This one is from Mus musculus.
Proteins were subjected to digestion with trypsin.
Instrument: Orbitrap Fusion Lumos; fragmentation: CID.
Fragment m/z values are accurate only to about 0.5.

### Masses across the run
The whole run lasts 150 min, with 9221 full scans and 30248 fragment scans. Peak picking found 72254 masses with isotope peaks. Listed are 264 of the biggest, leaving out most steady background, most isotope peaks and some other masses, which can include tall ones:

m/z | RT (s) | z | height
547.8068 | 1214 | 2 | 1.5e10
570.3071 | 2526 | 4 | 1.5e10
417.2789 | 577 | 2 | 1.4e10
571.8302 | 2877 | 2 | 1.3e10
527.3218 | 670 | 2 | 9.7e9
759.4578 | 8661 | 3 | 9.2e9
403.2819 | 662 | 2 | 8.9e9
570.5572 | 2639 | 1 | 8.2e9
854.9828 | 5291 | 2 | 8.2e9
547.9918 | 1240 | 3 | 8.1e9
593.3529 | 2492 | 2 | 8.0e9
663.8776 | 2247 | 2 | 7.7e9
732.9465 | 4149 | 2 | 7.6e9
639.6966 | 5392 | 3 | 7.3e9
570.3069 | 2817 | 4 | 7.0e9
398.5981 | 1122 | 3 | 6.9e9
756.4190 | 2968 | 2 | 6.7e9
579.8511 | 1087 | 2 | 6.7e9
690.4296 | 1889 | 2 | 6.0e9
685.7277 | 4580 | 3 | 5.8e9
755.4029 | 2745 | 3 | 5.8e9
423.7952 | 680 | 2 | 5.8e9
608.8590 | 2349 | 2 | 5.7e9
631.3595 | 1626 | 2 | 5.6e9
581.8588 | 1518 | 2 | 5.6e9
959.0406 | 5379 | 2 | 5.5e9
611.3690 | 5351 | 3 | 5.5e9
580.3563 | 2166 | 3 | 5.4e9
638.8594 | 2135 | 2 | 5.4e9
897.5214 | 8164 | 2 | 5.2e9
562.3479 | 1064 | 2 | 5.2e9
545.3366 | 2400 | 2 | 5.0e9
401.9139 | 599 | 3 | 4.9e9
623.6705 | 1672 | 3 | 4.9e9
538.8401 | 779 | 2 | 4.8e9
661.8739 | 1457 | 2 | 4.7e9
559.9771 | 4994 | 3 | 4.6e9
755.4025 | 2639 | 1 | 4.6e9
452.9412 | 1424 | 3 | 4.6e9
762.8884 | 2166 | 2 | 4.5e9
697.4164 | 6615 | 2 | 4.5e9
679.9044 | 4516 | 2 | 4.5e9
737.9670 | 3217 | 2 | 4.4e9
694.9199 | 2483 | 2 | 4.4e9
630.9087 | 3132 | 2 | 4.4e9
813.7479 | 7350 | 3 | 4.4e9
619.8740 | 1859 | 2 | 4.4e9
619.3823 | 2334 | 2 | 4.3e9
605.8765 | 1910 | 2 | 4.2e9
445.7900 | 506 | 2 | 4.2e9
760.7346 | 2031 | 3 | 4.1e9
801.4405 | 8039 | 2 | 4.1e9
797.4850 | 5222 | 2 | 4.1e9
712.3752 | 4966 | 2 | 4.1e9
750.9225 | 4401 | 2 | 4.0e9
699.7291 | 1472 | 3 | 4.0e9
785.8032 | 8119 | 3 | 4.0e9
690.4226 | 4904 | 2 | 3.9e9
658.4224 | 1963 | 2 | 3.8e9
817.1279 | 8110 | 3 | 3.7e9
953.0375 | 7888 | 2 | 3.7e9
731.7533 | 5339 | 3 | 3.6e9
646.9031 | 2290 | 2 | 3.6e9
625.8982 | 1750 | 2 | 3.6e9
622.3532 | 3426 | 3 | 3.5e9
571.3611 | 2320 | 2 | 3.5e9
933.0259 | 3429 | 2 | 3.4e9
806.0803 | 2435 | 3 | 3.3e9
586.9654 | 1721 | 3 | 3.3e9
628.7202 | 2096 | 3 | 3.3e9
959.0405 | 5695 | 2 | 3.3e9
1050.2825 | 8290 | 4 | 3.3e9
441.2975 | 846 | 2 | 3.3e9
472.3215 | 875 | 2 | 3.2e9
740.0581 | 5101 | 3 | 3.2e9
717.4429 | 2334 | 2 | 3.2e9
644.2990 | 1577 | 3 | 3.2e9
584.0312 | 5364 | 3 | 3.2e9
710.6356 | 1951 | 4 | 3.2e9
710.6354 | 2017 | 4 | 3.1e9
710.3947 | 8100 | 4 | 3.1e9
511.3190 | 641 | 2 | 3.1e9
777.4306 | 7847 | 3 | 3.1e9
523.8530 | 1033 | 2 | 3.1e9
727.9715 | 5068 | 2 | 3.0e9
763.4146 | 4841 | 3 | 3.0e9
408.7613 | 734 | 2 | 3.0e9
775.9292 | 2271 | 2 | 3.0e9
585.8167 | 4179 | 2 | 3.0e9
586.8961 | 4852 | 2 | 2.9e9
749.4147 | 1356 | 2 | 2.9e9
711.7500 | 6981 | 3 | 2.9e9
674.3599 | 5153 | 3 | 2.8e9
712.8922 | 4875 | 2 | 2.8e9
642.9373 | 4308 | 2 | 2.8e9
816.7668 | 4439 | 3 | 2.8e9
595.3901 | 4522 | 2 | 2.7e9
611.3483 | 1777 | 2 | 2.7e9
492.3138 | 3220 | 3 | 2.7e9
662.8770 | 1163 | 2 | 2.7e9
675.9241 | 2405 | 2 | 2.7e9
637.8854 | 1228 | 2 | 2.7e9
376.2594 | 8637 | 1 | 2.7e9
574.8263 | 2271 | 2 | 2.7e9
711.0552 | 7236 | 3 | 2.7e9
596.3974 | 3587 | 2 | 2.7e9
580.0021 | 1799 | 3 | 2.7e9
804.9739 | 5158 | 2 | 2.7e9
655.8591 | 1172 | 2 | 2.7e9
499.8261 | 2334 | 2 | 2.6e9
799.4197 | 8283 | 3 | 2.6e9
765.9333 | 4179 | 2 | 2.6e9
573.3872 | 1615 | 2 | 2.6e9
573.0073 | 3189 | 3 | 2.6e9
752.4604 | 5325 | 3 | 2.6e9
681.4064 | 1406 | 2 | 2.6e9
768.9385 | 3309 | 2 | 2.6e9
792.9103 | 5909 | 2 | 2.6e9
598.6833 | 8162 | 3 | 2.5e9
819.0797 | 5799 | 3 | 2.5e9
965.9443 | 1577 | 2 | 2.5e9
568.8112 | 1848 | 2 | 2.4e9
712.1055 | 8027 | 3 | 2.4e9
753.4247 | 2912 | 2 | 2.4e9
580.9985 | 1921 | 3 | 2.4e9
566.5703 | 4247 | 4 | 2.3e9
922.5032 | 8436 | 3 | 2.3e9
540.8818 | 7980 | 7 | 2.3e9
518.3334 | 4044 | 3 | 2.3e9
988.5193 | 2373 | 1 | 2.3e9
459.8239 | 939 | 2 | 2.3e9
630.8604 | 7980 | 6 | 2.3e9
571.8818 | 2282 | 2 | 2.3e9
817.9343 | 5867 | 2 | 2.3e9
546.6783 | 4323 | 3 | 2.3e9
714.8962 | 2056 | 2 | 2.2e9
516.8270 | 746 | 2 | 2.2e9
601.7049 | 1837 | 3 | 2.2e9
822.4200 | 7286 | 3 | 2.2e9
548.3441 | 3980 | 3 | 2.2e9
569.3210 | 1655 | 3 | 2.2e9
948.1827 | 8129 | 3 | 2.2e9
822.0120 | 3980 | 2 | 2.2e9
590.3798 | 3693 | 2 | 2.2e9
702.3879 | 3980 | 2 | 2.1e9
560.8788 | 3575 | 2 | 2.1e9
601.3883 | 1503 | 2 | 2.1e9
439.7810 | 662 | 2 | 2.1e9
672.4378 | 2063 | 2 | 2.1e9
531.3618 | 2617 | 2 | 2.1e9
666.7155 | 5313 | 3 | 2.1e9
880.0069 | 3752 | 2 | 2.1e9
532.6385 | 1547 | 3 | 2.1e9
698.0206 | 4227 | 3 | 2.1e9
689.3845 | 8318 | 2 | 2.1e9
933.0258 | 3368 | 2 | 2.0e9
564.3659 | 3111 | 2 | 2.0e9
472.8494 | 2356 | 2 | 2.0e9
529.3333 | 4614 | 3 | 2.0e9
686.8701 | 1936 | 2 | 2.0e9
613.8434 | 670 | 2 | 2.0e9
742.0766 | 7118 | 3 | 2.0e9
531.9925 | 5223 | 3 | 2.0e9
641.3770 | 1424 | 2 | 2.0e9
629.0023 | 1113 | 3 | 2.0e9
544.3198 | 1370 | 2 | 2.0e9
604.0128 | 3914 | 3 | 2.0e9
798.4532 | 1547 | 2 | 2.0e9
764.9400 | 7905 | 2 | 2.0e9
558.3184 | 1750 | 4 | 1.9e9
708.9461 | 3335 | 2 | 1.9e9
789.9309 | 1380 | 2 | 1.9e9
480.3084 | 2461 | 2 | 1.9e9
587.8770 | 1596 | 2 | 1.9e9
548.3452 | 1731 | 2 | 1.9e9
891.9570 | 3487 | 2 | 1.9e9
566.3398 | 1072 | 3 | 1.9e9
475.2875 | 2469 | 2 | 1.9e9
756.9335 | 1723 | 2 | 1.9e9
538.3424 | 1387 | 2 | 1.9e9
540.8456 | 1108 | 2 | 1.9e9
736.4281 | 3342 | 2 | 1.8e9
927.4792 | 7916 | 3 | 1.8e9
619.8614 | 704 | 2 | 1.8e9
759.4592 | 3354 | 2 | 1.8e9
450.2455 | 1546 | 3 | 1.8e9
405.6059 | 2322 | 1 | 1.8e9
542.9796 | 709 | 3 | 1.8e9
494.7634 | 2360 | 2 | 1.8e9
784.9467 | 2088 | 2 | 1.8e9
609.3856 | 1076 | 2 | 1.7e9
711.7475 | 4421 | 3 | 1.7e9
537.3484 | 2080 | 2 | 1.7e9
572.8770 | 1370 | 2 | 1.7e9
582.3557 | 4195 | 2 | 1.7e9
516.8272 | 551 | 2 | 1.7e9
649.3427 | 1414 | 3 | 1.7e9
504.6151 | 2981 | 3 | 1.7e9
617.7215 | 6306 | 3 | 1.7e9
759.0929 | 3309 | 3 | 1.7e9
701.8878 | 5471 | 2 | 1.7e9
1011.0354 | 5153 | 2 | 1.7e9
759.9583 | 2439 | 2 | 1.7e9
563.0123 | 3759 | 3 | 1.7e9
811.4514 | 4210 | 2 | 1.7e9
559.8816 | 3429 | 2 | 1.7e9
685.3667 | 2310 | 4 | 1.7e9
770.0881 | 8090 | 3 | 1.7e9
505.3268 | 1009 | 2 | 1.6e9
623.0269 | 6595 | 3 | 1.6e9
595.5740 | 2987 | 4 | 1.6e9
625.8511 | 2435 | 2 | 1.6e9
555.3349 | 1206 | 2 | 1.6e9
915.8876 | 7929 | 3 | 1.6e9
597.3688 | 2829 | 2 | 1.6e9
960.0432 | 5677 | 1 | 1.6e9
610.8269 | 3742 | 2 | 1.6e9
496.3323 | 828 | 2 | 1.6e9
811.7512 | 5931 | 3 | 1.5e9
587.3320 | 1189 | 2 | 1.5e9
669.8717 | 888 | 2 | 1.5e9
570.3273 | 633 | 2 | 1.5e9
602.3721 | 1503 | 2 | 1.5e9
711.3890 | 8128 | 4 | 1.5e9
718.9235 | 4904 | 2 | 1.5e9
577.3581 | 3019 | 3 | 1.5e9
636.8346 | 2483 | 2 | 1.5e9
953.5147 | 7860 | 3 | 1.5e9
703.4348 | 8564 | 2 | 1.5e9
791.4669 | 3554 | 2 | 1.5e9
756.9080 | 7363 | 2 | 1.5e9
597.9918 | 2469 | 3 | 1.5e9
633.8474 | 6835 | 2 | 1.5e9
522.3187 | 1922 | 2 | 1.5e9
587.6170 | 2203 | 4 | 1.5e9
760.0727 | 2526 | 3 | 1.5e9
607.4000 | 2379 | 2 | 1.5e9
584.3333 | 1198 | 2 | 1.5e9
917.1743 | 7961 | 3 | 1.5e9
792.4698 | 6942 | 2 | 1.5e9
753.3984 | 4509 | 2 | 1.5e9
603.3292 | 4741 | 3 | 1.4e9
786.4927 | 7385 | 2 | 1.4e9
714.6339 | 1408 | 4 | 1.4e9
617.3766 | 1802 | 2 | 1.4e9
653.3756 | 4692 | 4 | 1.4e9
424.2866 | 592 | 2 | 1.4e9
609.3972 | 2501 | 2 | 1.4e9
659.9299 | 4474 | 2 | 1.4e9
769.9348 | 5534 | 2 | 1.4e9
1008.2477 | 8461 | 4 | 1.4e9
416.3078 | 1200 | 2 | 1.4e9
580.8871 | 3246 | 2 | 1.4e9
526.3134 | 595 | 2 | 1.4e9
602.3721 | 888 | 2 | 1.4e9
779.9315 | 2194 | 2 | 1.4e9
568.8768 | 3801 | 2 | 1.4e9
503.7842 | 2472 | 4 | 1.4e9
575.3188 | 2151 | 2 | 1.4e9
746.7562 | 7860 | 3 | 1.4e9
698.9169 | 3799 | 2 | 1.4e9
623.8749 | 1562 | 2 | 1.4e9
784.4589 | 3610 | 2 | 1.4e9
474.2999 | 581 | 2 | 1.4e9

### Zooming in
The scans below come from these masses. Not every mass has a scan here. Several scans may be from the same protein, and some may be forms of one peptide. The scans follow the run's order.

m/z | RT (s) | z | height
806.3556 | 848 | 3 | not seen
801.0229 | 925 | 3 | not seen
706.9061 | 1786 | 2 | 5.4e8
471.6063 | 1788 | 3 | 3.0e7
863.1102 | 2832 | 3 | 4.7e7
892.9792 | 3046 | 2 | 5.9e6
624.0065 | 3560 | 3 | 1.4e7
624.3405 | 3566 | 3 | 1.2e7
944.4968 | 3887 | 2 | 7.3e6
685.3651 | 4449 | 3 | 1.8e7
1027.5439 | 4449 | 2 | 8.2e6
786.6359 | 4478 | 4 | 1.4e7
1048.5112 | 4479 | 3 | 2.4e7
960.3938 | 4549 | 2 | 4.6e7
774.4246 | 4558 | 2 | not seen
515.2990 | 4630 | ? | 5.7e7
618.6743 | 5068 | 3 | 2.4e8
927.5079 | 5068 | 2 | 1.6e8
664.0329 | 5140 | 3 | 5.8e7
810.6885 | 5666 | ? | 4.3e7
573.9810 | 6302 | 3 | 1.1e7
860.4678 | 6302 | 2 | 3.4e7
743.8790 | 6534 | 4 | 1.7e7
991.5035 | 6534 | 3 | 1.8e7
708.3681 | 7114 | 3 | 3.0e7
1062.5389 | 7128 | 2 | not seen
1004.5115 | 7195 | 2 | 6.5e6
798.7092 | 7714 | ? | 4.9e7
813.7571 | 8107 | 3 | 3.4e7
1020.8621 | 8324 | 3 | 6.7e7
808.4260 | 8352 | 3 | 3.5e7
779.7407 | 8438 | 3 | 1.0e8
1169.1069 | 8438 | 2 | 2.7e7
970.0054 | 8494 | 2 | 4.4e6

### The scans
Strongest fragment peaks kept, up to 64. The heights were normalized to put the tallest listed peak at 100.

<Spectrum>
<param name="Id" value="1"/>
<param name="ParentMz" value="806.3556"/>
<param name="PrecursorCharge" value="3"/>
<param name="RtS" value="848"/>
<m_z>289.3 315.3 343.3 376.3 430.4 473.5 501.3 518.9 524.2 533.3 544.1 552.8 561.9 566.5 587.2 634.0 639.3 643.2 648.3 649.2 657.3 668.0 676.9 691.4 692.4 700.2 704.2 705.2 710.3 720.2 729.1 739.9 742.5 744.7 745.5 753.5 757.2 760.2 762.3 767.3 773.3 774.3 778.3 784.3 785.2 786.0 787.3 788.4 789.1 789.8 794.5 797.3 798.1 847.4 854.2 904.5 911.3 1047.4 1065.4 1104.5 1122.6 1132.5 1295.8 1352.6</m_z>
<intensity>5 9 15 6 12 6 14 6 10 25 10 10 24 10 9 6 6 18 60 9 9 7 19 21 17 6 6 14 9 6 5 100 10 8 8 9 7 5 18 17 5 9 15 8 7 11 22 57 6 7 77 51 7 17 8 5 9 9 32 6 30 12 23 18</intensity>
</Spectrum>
Candidate sequences: not identified

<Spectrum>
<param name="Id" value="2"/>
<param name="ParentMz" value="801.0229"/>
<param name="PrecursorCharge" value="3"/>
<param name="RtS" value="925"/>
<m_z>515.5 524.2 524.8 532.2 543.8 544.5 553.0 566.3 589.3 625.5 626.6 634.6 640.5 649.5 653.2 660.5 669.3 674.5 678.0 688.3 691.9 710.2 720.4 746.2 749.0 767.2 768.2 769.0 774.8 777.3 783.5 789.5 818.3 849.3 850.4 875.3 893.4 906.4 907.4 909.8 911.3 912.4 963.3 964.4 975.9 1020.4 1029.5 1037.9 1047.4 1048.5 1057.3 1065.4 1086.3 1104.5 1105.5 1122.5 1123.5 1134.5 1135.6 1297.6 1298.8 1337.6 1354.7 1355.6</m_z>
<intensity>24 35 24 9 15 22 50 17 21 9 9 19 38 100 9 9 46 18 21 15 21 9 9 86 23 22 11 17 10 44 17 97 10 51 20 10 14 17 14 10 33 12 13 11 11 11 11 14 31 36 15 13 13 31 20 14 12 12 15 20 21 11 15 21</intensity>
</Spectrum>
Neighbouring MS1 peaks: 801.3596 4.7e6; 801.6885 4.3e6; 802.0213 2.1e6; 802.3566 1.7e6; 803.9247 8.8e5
Candidate sequences: unidentified

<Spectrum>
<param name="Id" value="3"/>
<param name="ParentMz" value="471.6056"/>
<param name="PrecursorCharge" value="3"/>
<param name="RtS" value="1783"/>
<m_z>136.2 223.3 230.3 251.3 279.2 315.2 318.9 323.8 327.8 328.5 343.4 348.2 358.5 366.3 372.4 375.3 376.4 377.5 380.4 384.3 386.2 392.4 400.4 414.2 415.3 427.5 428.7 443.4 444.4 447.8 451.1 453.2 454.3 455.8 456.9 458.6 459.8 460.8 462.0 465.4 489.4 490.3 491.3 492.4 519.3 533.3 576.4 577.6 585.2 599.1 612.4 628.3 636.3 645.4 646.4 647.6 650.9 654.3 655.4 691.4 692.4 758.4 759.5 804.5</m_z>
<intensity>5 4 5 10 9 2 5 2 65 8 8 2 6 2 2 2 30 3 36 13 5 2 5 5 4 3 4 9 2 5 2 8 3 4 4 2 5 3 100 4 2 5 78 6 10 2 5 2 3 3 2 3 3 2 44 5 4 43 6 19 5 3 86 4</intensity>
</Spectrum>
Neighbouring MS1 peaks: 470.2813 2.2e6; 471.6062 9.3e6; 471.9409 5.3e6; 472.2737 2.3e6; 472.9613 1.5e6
Candidate sequences:
- (tmt)-ESSLLYDK(tmt)	0.99
Source protein: Endoplasmic reticulum aminopeptidase 1 (Erap1, Q9EQH2)
Explained peaks: immonium Y (136.2); y3^2 (327.8); y1 (376.4); y1 M+1 (377.5); b5^2 (380.4); y4^2 (384.3); b6^2 (462.0); y2 (491.3); y2 M+1 (492.4); b3 (533.3); b4 (646.4); y3 (654.3); y3 M+1 (655.4); b5 (759.5)

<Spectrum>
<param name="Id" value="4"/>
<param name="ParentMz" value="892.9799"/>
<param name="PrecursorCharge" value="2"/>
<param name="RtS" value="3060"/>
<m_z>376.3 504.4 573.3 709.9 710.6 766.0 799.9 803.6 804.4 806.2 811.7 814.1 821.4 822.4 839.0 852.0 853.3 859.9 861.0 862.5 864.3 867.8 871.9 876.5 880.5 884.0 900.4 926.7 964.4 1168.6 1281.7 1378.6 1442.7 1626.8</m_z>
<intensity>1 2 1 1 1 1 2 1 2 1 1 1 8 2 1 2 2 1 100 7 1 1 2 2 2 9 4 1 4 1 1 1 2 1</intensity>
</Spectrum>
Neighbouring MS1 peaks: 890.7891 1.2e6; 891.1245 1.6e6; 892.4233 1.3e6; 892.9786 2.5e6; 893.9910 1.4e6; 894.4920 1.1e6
Candidate sequences:
- (tmt)-ITEEM(ox)DGFLQK(tmt)	0.90
Source protein: Phosphomannomutase 2 (Pmm2, Q9Z2M7)
Explained peaks: y1 (376.3); y2 (504.4); y5-17 (804.4); prec-18^2 (884.0); b6 (964.4); b8 (1168.6); y10 (1442.7)

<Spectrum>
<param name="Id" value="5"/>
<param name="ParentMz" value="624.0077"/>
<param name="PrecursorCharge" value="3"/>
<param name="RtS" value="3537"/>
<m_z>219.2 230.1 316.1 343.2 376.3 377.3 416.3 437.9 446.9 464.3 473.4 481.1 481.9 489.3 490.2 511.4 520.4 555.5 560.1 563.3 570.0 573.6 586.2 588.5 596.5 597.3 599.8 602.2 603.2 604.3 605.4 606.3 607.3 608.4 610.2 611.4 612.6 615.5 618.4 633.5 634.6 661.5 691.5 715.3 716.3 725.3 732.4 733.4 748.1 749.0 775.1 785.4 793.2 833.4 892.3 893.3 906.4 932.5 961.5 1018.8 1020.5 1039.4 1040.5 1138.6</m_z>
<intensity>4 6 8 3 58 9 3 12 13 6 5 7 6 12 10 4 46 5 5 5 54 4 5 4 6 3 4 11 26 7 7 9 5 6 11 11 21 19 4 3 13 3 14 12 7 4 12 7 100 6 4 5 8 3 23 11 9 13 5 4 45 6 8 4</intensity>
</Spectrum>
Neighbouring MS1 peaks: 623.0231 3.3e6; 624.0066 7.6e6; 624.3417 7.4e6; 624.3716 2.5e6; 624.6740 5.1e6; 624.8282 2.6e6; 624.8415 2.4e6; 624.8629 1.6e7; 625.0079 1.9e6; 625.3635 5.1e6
Candidate sequences:
- (tmt)-GEM(ox)ETVFVENLK(tmt)	0.99
Source protein: Putative hydroxypyruvate isomerase (Hyi, Q8R1F5)
Explained peaks: y1 (376.3); y1 M+1 (377.3); b6-18^2 (437.9); b6^2 (446.9); y2 (489.3); b7^2 (520.4); b3 (563.3); b8^2 (570.0); y3 (603.2); y3 M+1 (604.3); b9^2 (634.6); b10^2 (691.5); y4-17 (715.3); y4-17 M+1 (716.3); y4 (732.4); y4 M+1 (733.4); b11^2 (748.1); b5 (793.2); b6 (892.3); b6 M+1 (893.3); y6-17 (961.5); b7 (1039.4); b8 (1138.6)

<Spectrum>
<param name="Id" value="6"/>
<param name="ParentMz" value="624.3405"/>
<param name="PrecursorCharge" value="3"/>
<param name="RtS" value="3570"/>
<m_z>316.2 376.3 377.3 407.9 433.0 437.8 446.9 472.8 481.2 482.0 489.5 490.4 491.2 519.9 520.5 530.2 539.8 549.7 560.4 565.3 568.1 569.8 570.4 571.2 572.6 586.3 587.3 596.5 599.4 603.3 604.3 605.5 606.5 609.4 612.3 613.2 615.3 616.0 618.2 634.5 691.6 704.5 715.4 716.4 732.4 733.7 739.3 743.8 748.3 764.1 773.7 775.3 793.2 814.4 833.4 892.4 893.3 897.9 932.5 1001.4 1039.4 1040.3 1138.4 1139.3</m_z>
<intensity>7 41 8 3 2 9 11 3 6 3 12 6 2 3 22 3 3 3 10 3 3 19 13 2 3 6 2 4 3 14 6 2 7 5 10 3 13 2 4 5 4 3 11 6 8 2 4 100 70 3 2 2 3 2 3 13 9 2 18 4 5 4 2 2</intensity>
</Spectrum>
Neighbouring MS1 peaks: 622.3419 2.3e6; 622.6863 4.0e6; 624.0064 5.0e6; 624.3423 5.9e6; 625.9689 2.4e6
Candidate sequences:
- (tmt)-GEM(ox)ETVFVENLK(tmt) picked at isotope +1	0.98
Source protein: Putative hydroxypyruvate isomerase (Hyi, Q8R1F5)
Explained peaks: y1 (376.3); y1 M+1 (377.3); b6-18^2 (437.8); b6^2 (446.9); y2 or y6^2 (489.5); b7^2 (520.5); b8^2 (569.8); y3 (603.3); y3 M+1 (604.3); y4-17 (715.4); y4-17 M+1 (716.4); y4 (732.4); b11^2 (748.3); b5-18 (775.3); b6 (892.4); b6 M+1 (893.3); b7 (1039.4); b7 M+1 (1040.3)

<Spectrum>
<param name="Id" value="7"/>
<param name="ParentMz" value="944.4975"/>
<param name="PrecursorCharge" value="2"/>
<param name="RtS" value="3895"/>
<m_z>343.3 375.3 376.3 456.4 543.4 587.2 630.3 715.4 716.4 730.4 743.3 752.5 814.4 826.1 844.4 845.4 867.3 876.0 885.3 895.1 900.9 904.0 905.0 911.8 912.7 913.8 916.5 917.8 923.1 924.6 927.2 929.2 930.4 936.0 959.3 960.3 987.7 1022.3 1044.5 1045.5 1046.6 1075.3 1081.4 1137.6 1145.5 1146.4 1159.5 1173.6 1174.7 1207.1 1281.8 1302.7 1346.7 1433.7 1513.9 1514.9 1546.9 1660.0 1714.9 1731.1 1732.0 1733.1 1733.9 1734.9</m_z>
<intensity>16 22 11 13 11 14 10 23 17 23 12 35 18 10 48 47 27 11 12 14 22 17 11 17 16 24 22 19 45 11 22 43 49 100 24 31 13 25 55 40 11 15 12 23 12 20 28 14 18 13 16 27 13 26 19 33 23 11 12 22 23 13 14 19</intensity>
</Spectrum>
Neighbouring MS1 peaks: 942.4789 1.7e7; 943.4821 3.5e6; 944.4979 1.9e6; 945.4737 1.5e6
Candidate sequences:
- (tmt)-LLSSIADDEQPDSIR	0.99
Source protein: tRNA-specific adenosine deaminase 1 (Adat1, Q9JHI2)
Explained peaks: b1 (343.3); y3 (375.3); b2 (456.4); b3 (543.4); y5 (587.2); b4 (630.3); y6 or a5 (715.4); b5 (743.3); b6 (814.4); y7 (844.4); b7 (929.2); y8 (959.3); b8 (1044.5); b8 M+1 (1045.5); y10 (1145.5); b9 (1173.6); b12 (1513.9)

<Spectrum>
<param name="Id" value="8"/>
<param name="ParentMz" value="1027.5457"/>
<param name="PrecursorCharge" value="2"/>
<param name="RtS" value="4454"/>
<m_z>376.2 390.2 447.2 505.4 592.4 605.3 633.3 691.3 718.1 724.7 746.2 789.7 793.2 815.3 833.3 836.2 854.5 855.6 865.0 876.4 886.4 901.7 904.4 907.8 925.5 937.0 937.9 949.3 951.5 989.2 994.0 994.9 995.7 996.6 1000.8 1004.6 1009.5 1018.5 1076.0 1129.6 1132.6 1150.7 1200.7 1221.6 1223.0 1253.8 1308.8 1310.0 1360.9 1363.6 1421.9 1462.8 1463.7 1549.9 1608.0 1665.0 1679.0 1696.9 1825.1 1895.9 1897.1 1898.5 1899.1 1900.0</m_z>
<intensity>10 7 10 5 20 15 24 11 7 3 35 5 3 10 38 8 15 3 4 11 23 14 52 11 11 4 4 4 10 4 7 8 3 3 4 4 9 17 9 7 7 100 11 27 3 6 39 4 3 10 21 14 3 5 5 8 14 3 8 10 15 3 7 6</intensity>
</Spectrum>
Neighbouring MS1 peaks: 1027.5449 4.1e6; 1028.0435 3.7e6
Candidate sequences:
- (tmt)-C(cam)GWLSAPQAYVSEK(tmt)	0.99
Source protein: 1,4-alpha-glucan-branching enzyme (Gbe1, Q9D6Y9)
Explained peaks: y1 (376.2); b1 (390.2); b2 (447.2); y2 (505.4); y3 (592.4); a3 (605.3); b3 (633.3); y4 (691.3); b4 (746.2); b5-18 (815.3); b5 (833.3); y5 (854.5); y5 M+1 (855.6); a6 (876.4); b6-18 (886.4); b6 (904.4); y6 (925.5); prec-18^2 (1018.5); b8 (1129.6); y8-18 (1132.6); y8 (1150.7); b9 (1200.7); y9 (1221.6); y10 (1308.8); b10 (1363.6); y11 (1421.9); b11 (1462.8); b11 M+1 (1463.7); b12 (1549.9); y12 (1608.0); y13 (1665.0); b13 (1679.0)

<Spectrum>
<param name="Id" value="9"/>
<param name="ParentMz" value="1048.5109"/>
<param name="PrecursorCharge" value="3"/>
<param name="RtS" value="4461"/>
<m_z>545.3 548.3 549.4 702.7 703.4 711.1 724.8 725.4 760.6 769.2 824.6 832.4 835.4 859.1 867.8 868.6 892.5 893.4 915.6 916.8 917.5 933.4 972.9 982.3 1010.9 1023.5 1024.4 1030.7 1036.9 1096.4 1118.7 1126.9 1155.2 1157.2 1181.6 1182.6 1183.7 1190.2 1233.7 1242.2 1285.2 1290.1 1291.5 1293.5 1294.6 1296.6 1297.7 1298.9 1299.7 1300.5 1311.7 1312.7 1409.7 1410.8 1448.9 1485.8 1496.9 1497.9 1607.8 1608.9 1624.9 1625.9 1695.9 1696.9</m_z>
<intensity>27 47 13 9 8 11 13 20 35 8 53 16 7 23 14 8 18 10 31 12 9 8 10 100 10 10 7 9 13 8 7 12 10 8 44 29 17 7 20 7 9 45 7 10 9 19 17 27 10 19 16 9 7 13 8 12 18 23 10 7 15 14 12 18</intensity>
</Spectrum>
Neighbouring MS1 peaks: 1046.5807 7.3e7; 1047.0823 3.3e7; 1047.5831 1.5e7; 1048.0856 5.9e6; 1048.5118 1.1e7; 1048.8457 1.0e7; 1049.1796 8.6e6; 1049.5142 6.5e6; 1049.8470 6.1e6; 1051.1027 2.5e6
Candidate sequences:
- (tmt)-SLDSAETYSQHAQSLDGTMGSSIPLYR	0.99
Source protein: Isoform 2 of Sorbin and SH3 domain-containing protein 2 (Sorbs2, Q3UTJ2-2) (or a close relative)
Explained peaks: b3 (545.3); y4 (548.3); y4 M+1 (549.4); b11^2 (724.8); b12^2 (760.6); b13^2 (824.6); b6 (832.4); y7 (835.4); b14-18^2 (859.1); b14^2 (867.8); y8 (892.5); y8 M+1 (893.4); b15-18^2 (915.6); b7 (933.4); b16^2 (982.3); b17^2 (1010.9); y9 (1023.5); b19^2 (1126.9); b20^2 (1155.2); y11 (1181.6); y11 M+1 (1182.6); b22^2 (1242.2); b23-18^2 or b23-17^2 (1290.1); b10-18 (1293.5); y12 (1296.6); y12 M+1 (1297.7); b23^2 (1298.9); y24^2 (1300.5); b10 (1311.7); b10 M+1 (1312.7); y13 (1409.7); b11 (1448.9); y14 (1496.9); y15-17 (1607.8); y15-17 M+1 (1608.9); y15 (1624.9); y15 M+1 (1625.9); y16 (1695.9)

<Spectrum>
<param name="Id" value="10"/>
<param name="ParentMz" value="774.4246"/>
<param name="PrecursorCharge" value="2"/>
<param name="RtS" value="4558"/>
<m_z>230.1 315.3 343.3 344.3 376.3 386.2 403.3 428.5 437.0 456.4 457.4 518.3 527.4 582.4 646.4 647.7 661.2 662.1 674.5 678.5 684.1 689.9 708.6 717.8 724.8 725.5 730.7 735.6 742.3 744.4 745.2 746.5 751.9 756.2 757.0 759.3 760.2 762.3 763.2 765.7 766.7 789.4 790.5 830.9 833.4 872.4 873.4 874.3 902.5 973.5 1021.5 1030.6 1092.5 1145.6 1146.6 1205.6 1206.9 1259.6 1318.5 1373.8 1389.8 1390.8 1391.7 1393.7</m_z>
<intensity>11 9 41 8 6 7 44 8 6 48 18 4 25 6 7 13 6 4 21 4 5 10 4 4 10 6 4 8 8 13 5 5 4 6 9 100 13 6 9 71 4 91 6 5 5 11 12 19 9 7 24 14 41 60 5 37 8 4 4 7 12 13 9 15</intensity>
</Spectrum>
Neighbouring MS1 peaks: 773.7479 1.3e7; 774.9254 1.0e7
Candidate sequences:
- (tmt)-LLAFDLQDNNR	0.99
Source protein: Inhibitor of nuclear factor kappa-B kinase subunit epsilon (Ikbke, Q9R0T8)
Explained peaks: a1 (315.3); b1 (343.3); y3-17 (386.2); y3 (403.3); b2 (456.4); b2 M+1 (457.4); y4 (518.3); b3 (527.4); b4 (674.5); y6-17 (742.3); y6 (759.3); y6 M+1 (760.2); prec-18^2 (765.7); b5 (789.4); b5 M+1 (790.5); y7 (874.3); b6 (902.5); y8 (1021.5); b7 (1030.6); y9 (1092.5); b8 (1145.6); b8 M+1 (1146.6); y10 (1205.6); b9 (1259.6); b10 (1373.8)

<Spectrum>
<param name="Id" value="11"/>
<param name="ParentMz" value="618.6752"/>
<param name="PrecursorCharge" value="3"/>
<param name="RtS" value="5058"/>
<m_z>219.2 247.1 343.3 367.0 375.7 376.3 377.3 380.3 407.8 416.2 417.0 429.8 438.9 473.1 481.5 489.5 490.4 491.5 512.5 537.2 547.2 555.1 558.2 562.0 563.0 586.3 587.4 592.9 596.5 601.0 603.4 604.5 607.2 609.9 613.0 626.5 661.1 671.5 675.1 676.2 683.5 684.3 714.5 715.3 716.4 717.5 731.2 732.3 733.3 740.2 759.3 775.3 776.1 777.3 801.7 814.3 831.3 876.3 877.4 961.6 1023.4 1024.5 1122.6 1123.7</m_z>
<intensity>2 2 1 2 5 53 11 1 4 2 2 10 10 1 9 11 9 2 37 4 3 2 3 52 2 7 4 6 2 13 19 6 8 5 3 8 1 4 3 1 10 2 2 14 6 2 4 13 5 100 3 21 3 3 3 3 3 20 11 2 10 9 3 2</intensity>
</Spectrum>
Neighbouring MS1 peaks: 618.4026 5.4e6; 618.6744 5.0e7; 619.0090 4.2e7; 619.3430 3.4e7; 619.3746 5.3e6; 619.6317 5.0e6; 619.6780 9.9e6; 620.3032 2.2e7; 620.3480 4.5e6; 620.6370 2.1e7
Against scan 5, the neutral mass is about 16.00 Da lighter. The peaks in common include scan 5's y1, y2, y3 and y4. Shifted by that mass, divided by the ion's charge: scan 5's b3 to 547.2, b5 to 777.3, b6 to 876.3, b6^2 to 438.9, b7 to 1023.4.
Candidate sequences:
- (tmt)-GEMETVFVENLK(tmt)	0.99
Source protein: Putative hydroxypyruvate isomerase (Hyi, Q8R1F5)
Explained peaks: y1 (376.3); y1 M+1 (377.3); b2 (416.2); b6-18^2 (429.8); b6^2 (438.9); y2 (489.5); b7^2 (512.5); b3 (547.2); b8^2 (562.0); y3-17 (586.3); y3 (603.4); y3 M+1 (604.5); b9^2 (626.5); b10^2 (683.5); y4-17 (715.3); y4-17 M+1 (716.4); y4 (732.3); y4 M+1 (733.3); b11^2 (740.2); b5-18 (759.3); y11-18^2 (775.3); b5 (777.3); y5 (831.3); b6 (876.3); b6 M+1 (877.4); b7 (1023.4); b8 (1122.6); b8 M+1 (1123.7)

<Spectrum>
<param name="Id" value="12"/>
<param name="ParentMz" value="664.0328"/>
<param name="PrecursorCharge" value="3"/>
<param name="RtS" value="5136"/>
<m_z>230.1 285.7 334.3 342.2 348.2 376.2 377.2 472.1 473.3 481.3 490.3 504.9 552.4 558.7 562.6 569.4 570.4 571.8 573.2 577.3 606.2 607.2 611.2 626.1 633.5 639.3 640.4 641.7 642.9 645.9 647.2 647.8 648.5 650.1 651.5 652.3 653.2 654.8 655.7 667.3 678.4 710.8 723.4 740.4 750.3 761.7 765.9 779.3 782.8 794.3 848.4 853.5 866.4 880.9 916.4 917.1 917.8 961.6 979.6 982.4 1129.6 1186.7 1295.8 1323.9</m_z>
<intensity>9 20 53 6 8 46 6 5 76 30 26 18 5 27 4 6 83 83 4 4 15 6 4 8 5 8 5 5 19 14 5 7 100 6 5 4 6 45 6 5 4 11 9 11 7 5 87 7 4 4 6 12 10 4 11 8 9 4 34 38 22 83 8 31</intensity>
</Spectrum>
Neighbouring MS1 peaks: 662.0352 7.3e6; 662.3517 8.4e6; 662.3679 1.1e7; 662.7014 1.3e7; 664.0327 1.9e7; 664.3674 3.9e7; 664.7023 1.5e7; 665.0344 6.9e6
Candidate sequences:
- (tmt)-FFSELEFGHPPPK(tmt)	0.99
Source protein: Isoform 2 of Sorbin and SH3 domain-containing protein 2 (Sorbs2, Q3UTJ2-2) (or a close relative)
Explained peaks: y3^2 (285.7); y4^2 (334.3); y1 (376.2); y2 (473.3); y7^2 (504.9); y3-18 (552.4); y8^2 (569.4); y3 (570.4); b3 (611.2); y9^2 (626.1); y4 (667.3); b10^2 (710.8); b4-17 (723.4); b4 (740.4); b5 (853.5); b6 (982.4); b7 (1129.6); b8 (1186.7)

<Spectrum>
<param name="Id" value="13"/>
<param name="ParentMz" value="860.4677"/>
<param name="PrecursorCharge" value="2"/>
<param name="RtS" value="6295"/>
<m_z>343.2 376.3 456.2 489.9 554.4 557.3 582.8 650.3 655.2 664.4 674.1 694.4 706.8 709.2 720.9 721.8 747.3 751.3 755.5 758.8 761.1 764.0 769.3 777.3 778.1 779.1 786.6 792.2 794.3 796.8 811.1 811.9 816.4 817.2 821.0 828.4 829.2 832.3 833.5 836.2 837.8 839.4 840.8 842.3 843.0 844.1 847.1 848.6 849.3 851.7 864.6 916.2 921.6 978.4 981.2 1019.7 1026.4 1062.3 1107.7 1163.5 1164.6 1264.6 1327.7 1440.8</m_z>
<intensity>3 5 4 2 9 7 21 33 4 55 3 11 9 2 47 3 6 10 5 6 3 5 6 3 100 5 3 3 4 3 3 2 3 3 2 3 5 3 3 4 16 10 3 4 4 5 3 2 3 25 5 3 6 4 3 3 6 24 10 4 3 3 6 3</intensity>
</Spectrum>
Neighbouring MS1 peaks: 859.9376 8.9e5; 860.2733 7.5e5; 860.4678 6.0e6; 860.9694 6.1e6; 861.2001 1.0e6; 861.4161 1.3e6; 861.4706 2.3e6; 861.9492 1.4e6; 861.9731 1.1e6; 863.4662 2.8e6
Candidate sequences:
- (tmt)-LITHGLGGEGYLNF	0.99
Source protein: 1,4-alpha-glucan-branching enzyme (Gbe1, Q9D6Y9)
Explained peaks: b1 (343.2); b2 (456.2); b9^2 (554.4); b3 (557.3); b11^2 (664.4); b4 (694.4); b12^2 (720.9); b5 (751.3); b13^2 (778.1); y8-17 (839.4); prec-18^2 (851.7); b6 (864.6); b7 (921.6); y10 (1026.4); b9 (1107.7); y11 (1163.5); y12 (1264.6); b11 (1327.7); b12 (1440.8)

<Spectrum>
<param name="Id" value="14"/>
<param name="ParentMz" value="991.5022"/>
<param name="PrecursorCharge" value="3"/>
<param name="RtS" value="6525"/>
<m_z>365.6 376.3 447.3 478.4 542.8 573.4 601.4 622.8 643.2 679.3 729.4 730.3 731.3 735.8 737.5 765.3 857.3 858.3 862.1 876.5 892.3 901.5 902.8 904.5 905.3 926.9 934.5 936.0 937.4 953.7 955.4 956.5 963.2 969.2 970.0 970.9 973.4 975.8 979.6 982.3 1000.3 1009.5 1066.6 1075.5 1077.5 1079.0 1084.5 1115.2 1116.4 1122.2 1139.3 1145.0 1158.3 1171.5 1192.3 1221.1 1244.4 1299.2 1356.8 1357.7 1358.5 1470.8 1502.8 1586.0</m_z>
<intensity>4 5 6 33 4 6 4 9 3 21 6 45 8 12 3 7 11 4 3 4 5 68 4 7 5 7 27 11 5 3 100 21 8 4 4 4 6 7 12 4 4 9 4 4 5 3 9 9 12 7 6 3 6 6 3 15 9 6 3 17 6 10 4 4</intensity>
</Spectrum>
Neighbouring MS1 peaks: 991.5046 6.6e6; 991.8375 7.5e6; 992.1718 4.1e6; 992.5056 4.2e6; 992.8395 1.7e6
Candidate sequences:
- (tmt)-ELEQQMQQILDDTSEPQPGEAK(tmt)	0.99
Source protein: Carnitine O-palmitoyltransferase 1, liver isoform (Cpt1a, P97742)
Explained peaks: y1 (376.3); y2 (447.3); y7^2 (478.4); y8^2 (542.8); b3 (601.4); b8^2 (622.8); b9^2 (679.3); b4 (729.4); y5 (730.3); y5 M+1 (731.3); b10^2 (735.8); b5 (857.3); b13-18^2 (892.3); b13^2 (901.5); b14-18^2 (936.0); y7-18 (937.4); y7 (955.4); y7 M+1 (956.5); b15^2 (1009.5); y8-18 (1066.6); y8 (1084.5); b7 (1116.4); y9 (1171.5); b8 (1244.4); b9 (1357.7); b10 (1470.8)

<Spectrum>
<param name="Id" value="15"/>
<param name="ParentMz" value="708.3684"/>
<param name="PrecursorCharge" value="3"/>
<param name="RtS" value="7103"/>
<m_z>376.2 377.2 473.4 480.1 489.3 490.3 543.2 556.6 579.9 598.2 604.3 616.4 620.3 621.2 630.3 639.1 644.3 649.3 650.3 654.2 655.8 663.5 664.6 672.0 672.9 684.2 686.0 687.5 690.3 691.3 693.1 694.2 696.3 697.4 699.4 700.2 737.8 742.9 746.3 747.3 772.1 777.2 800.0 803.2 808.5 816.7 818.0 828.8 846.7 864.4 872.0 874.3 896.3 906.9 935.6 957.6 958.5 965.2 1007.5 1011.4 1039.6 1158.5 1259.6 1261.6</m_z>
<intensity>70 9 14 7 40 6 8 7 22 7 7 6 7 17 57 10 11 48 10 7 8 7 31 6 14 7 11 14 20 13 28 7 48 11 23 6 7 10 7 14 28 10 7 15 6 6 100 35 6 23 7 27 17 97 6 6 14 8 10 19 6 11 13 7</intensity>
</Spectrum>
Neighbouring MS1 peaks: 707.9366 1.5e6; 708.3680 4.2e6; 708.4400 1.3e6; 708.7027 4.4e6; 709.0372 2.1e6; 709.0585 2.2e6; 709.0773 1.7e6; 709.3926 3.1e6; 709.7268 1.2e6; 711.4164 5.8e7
Candidate sequences:
- (tmt)-FSADFVDFTSQC(cam)LK(tmt)	0.99
Source protein: Dual specificity mitogen-activated protein kinase kinase 6 (Map2k6, P70236)
Explained peaks: y1 (376.2); y2 (489.3); y2 M+1 (490.3); b8^2 (579.9); b9-18^2 (621.2); b9^2 (630.3); y3 (649.3); b10-18^2 (664.6); y4 (777.2); b12^2 (818.0); y5 (864.4); b13^2 or y13^2 (874.3); b6 (896.3); b7 (1011.4); b8 (1158.5); b9 (1259.6)

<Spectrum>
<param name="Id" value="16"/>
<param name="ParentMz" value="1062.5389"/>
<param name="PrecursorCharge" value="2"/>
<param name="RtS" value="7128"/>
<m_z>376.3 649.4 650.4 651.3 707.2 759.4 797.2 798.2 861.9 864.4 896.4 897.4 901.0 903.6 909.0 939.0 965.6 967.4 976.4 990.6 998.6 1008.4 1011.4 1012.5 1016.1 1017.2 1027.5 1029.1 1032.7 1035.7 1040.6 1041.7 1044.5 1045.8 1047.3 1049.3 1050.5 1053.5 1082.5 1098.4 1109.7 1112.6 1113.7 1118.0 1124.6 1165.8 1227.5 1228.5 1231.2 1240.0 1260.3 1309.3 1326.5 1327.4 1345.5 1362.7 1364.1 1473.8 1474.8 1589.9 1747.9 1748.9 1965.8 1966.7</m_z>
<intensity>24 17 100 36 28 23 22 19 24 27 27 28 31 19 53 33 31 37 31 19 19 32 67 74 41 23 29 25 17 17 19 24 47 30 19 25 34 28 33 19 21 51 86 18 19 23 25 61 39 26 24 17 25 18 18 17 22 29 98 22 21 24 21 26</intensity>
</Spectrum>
Candidate sequences: no reliable match

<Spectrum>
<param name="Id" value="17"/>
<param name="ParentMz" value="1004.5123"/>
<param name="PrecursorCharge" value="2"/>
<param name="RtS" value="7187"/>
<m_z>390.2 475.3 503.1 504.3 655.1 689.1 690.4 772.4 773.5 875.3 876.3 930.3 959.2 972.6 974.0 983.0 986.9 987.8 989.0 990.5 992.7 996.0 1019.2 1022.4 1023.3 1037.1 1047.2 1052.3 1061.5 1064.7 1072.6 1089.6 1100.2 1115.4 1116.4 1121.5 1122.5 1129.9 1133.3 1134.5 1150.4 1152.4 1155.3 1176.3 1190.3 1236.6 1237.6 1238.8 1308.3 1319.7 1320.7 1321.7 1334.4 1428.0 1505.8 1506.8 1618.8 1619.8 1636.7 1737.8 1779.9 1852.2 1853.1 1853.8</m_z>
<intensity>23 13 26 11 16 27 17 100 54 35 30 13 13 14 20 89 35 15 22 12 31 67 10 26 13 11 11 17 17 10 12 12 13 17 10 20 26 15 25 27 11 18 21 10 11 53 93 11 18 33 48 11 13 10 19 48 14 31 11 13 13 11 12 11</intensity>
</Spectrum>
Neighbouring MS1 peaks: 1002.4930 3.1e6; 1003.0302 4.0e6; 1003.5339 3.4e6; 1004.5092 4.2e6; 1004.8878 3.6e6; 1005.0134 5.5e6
Candidate sequences:
- (tmt)-C(cam)LWGEFVDATNLTPR	0.99
Source protein: Beta-hexosaminidase subunit beta (Hexb, P20060)
Explained peaks: b1 (390.2); a2 (475.3); b2 (503.1); b3 (689.1); y7 (772.4); y7 M+1 (773.5); b5 (875.3); b6 (1022.4); b6 M+1 (1023.3); y10-18 (1115.4); y10-18 M+1 (1116.4); b7 (1121.5); y10 (1133.3); b8 (1236.6); y12 (1319.7); y13 (1505.8); y14 (1618.8)

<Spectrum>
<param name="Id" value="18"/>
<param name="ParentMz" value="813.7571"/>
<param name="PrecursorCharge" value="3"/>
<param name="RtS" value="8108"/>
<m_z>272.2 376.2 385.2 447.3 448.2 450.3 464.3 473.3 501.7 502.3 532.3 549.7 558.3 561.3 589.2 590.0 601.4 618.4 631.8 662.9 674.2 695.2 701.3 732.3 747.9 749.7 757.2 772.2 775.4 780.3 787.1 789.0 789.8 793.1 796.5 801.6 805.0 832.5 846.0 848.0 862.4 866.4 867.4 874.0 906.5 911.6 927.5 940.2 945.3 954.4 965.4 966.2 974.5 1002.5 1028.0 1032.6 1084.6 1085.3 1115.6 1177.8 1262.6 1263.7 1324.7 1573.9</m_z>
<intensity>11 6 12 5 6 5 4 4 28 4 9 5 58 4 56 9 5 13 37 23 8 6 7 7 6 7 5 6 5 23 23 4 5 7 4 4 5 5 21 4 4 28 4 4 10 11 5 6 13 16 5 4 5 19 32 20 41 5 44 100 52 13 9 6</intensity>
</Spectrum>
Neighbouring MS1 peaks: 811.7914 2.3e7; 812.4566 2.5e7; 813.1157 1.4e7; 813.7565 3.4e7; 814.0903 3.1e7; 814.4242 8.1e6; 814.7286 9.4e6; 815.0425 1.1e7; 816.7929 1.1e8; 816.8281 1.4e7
Candidate sequences:
- (tmt)-AM(ox)PETGIGLFPDVGGGYFLPR	0.99
Source protein: 3-hydroxyisobutyryl-CoA hydrolase, mitochondrial (Hibch, Q8QZS1)
Explained peaks: y2 (272.2); y3 (385.2); b2 (448.2); b8^2 (501.7); y4 (532.3); b9^2 (558.3); y11^2 (589.2); b10^2 (631.8); y12^2 (662.9); b4 (674.2); y14^2 (747.9); b5 (775.4); b6 (832.5); y8 (866.4); y8 M+1 (867.4); b7-18 (927.5); b17-18^2 or b7 (945.3); b17^2 (954.4); y9 (965.4); a8 (974.5); b8 (1002.5); b18^2 (1028.0); b19^2 (1084.6); b9 (1115.6); b10 (1262.6); b10 M+1 (1263.7); y12 (1324.7); b13 (1573.9)

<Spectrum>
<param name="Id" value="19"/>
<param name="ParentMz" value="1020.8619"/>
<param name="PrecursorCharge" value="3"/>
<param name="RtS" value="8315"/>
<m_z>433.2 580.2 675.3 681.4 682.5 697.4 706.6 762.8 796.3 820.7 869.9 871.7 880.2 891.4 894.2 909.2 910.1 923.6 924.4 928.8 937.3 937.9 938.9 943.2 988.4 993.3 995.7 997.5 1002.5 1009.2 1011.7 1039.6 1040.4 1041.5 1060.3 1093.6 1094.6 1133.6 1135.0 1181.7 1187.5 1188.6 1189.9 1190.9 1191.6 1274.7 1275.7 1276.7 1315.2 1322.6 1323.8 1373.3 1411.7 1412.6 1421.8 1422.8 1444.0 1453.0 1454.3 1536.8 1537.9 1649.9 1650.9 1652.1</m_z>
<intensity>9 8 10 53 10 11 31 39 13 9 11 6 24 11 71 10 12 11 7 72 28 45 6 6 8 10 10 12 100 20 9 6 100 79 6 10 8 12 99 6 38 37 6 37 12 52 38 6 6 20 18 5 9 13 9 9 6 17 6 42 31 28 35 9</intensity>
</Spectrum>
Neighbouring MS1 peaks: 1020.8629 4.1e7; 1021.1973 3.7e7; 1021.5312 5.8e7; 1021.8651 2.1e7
Candidate sequences:
- (tmt)-SLSSASFLANDVDLHSFPFDTFGK(tmt)	0.99
Source protein: Carnitine O-palmitoyltransferase 1, liver isoform (Cpt1a, P97742)
Explained peaks: y2 (433.2); y3 (580.2); b5 (675.3); y4 (681.4); y4 M+1 (682.5); y10^2 (706.6); y11^2 (762.8); y5 or y19^3 (796.3); y12^2 (820.7); y13^2 (869.9); b7-18 (891.4); b15^2 (894.2); b16^2 (937.9); y7 (1040.4); y7 M+1 (1041.5); b9 (1093.6); b9 M+1 (1094.6); b20-18^2 (1181.7); y8 (1187.5); b20^2 (1190.9); y9 (1274.7); y9 M+1 (1275.7); b11 (1322.6); y10 (1411.7); b12 (1421.8); b12 M+1 (1422.8); b13 (1536.8); b13 M+1 (1537.9); b14 (1649.9); b14 M+1 (1650.9)

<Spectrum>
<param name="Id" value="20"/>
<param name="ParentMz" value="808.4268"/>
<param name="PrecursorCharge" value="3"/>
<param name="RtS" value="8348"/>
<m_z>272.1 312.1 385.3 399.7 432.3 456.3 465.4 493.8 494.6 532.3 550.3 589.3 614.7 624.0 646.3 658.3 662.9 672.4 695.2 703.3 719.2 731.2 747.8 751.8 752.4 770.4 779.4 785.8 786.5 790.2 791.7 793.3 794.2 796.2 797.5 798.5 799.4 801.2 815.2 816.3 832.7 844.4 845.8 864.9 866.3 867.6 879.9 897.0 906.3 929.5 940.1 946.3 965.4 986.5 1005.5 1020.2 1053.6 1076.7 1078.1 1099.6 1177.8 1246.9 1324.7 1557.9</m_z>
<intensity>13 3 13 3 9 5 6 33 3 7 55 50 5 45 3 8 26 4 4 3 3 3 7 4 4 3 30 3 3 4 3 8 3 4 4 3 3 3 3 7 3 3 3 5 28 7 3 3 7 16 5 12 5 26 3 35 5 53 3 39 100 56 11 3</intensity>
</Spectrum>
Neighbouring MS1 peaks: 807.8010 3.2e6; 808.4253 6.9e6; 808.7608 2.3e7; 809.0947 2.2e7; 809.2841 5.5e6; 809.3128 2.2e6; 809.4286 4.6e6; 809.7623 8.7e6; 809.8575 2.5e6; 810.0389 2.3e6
Relative to scan 18, the neutral mass is about 15.99 Da lighter. Shared peaks include scan 18's y3, y4, y8, y9, y11^2, y12, y12^2 and y14^2. Moved by the same mass, divided by the ion's charge: that scan's b2 to 432.3, b4 to 658.3, b6 to 816.3, b8 to 986.5, b8^2 to 493.8.
Candidate sequences:
- (tmt)-AMPETGIGLFPDVGGGYFLPR	0.99
Source protein: 3-hydroxyisobutyryl-CoA hydrolase, mitochondrial (Hibch, Q8QZS1)
Explained peaks: y2 (272.1); y3 (385.3); b2 (432.3); b8^2 (493.8); y4 (532.3); b9^2 (550.3); y11^2 (589.3); b10^2 (624.0); b4 (658.3); y12^2 (662.9); b11^2 (672.4); y5 (695.2); y14^2 (747.8); y6 (752.4); b13-18^2 (770.4); b13^2 (779.4); b6 (816.3); b16^2 (864.9); y8 (866.3); b7 (929.5); b17^2 (946.3); y9 (965.4); b8 (986.5); b18^2 (1020.2); b19^2 (1076.7); b9 (1099.6); y11 (1177.8); b10 (1246.9); y12 (1324.7); b13 (1557.9)

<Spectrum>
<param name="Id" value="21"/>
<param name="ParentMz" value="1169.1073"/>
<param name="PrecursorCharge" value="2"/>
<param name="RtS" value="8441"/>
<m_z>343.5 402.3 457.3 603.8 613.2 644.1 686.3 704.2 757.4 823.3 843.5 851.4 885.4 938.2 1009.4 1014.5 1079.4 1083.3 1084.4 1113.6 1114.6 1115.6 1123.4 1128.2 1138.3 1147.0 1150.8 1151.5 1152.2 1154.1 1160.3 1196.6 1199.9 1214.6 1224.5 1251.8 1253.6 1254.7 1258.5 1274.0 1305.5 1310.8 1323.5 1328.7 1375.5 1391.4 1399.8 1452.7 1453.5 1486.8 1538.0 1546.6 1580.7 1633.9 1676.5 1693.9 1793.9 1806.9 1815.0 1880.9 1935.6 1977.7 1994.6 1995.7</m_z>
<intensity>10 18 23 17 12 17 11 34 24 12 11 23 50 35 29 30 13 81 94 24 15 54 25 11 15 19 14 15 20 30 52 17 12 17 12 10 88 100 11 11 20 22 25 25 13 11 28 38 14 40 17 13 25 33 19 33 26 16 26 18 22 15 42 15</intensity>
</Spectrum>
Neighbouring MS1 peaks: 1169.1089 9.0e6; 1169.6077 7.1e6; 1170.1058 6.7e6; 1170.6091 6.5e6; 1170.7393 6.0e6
Candidate sequences:
- (tmt)-INSC(cam)FSANTVEQIIENLR	0.99
Source protein: 3-hydroxyisobutyryl-CoA hydrolase, mitochondrial (Hibch, Q8QZS1)
Explained peaks: b1 (343.5); y3 (402.3); b2 (457.3); b4-18 (686.3); b4 (704.2); y6 (757.4); a5 (823.3); b5 (851.4); y7 (885.4); b6 (938.2); b7 (1009.4); y8 (1014.5); y9 (1113.6); y9 M+1 (1114.6); b8 (1123.4); prec-18^2 (1160.3); y10-18 or a9 (1196.6); y10 (1214.6); b9 (1224.5); b10-18 (1305.5); b10 (1323.5); y11 (1328.7); y12 (1399.8); b11 (1452.7); y13 (1486.8); b12 (1580.7); y14 (1633.9); b13 (1693.9); y15 (1793.9); b14 (1806.9); y16 (1880.9); y17 (1994.6); y17 M+1 (1995.7)

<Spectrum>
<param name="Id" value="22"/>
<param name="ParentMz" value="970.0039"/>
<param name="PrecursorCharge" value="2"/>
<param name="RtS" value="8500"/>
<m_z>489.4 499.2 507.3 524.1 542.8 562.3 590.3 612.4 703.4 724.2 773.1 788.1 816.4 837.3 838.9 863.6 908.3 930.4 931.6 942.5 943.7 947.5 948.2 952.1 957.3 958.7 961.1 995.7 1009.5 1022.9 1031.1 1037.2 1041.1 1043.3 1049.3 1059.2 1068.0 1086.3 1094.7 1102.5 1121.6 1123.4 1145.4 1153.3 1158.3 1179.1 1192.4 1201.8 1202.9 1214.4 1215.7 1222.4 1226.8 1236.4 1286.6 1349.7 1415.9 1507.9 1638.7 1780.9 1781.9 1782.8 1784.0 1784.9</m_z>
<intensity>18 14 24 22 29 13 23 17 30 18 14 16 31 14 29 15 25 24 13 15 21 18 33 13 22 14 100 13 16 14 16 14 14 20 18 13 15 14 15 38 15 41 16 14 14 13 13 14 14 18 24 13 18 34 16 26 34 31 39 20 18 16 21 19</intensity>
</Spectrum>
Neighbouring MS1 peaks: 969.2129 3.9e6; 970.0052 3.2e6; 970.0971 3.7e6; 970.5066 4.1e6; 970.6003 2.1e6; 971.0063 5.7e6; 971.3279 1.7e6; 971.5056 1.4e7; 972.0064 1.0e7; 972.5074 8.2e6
Candidate sequences:
- (tmt)-AMGTLLNTAIAEMMSR	0.99
Source protein: Centromere/kinetochore protein zw10 homolog (Zw10, O54692)
Explained peaks: b3 (489.4); y4 (524.1); a4 or y10^2 (562.3); b4 (590.3); b5 (703.4); y6 (724.2); b6 (816.4); y7 (837.3); y8 (908.3); b7 (930.4); prec-18^2 (961.1); y9 (1009.5); b9 (1102.5); y10 (1123.4); b10 (1215.7); y11 (1236.4); b11 (1286.6); y12 (1349.7); b12 (1415.9); y14 (1507.9); y15 (1638.7)

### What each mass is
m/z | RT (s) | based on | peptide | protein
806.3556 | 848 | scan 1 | unknown | -
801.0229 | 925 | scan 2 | unknown | -
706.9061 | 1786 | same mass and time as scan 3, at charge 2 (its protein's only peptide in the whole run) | (tmt)-ESSLLYDK(tmt) | Erap1 (rests on one peptide)
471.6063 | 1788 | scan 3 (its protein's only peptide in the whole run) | (tmt)-ESSLLYDK(tmt) | Erap1 (rests on one peptide)
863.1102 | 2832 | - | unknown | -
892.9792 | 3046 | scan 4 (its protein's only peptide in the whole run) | (tmt)-ITEEM(ox)DGFLQK(tmt) | Pmm2 (rests on one peptide)
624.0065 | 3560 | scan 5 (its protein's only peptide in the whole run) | (tmt)-GEM(ox)ETVFVENLK(tmt) | Hyi (rests on one peptide)
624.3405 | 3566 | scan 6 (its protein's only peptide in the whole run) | (tmt)-GEM(ox)ETVFVENLK(tmt) picked at isotope +1 | Hyi (rests on one peptide)
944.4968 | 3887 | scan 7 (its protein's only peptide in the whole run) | (tmt)-LLSSIADDEQPDSIR | Adat1 (rests on one peptide)
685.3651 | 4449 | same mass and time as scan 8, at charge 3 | (tmt)-C(cam)GWLSAPQAYVSEK(tmt) | Gbe1
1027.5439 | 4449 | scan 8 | (tmt)-C(cam)GWLSAPQAYVSEK(tmt) | Gbe1
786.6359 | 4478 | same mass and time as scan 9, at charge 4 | (tmt)-SLDSAETYSQHAQSLDGTMGSSIPLYR | Sorbs2 (or a close relative)
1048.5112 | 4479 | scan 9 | (tmt)-SLDSAETYSQHAQSLDGTMGSSIPLYR | Sorbs2 (or a close relative)
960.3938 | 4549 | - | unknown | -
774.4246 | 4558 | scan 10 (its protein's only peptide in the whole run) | (tmt)-LLAFDLQDNNR | Ikbke (rests on one peptide)
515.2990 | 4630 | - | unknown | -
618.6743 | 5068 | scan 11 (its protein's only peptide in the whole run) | (tmt)-GEMETVFVENLK(tmt) | Hyi (rests on one peptide)
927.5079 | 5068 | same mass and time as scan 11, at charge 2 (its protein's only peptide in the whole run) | (tmt)-GEMETVFVENLK(tmt) | Hyi (rests on one peptide)
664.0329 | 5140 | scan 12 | (tmt)-FFSELEFGHPPPK(tmt) | Sorbs2 (or a close relative)
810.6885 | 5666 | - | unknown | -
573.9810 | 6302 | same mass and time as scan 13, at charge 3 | (tmt)-LITHGLGGEGYLNF | Gbe1
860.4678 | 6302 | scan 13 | (tmt)-LITHGLGGEGYLNF | Gbe1
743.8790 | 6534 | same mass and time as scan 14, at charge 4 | (tmt)-ELEQQMQQILDDTSEPQPGEAK(tmt) | Cpt1a
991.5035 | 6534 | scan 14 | (tmt)-ELEQQMQQILDDTSEPQPGEAK(tmt) | Cpt1a
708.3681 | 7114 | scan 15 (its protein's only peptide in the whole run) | (tmt)-FSADFVDFTSQC(cam)LK(tmt) | Map2k6 (rests on one peptide)
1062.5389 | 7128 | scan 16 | unknown | -
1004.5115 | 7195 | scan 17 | (tmt)-C(cam)LWGEFVDATNLTPR | Hexb
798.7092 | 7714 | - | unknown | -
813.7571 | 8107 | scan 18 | (tmt)-AM(ox)PETGIGLFPDVGGGYFLPR | Hibch
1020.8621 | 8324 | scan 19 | (tmt)-SLSSASFLANDVDLHSFPFDTFGK(tmt) | Cpt1a
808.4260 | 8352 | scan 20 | (tmt)-AMPETGIGLFPDVGGGYFLPR | Hibch
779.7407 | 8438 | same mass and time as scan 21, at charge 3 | (tmt)-INSC(cam)FSANTVEQIIENLR | Hibch
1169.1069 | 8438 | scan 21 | (tmt)-INSC(cam)FSANTVEQIIENLR | Hibch
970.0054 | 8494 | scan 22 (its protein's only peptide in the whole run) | (tmt)-AMGTLLNTAIAEMMSR | Zw10 (rests on one peptide)

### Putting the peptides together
- Scans 8 and 13: 2 peptides of 1,4-alpha-glucan-branching enzyme (Gbe1, Q9D6Y9). These scans cover residues 525-538 and 594-607 of its 702 residues.
- Scans 9 and 12: 2 peptides of Isoform 2 of Sorbin and SH3 domain-containing protein 2 (Sorbs2, Q3UTJ2-2). These scans cover residues 130-156 and 395-407 of its 1295 residues. Each could also come from a close relative.
- Scans 14 and 19: 2 peptides of Carnitine O-palmitoyltransferase 1, liver isoform (Cpt1a, P97742). These scans cover residues 358-379 and 533-556 of its 773 residues.
- Scans 18, 20 and 21: 2 peptides of 3-hydroxyisobutyryl-CoA hydrolase, mitochondrial (Hibch, Q8QZS1). These scans cover residues 165-185 and 267-284 of its 385 residues.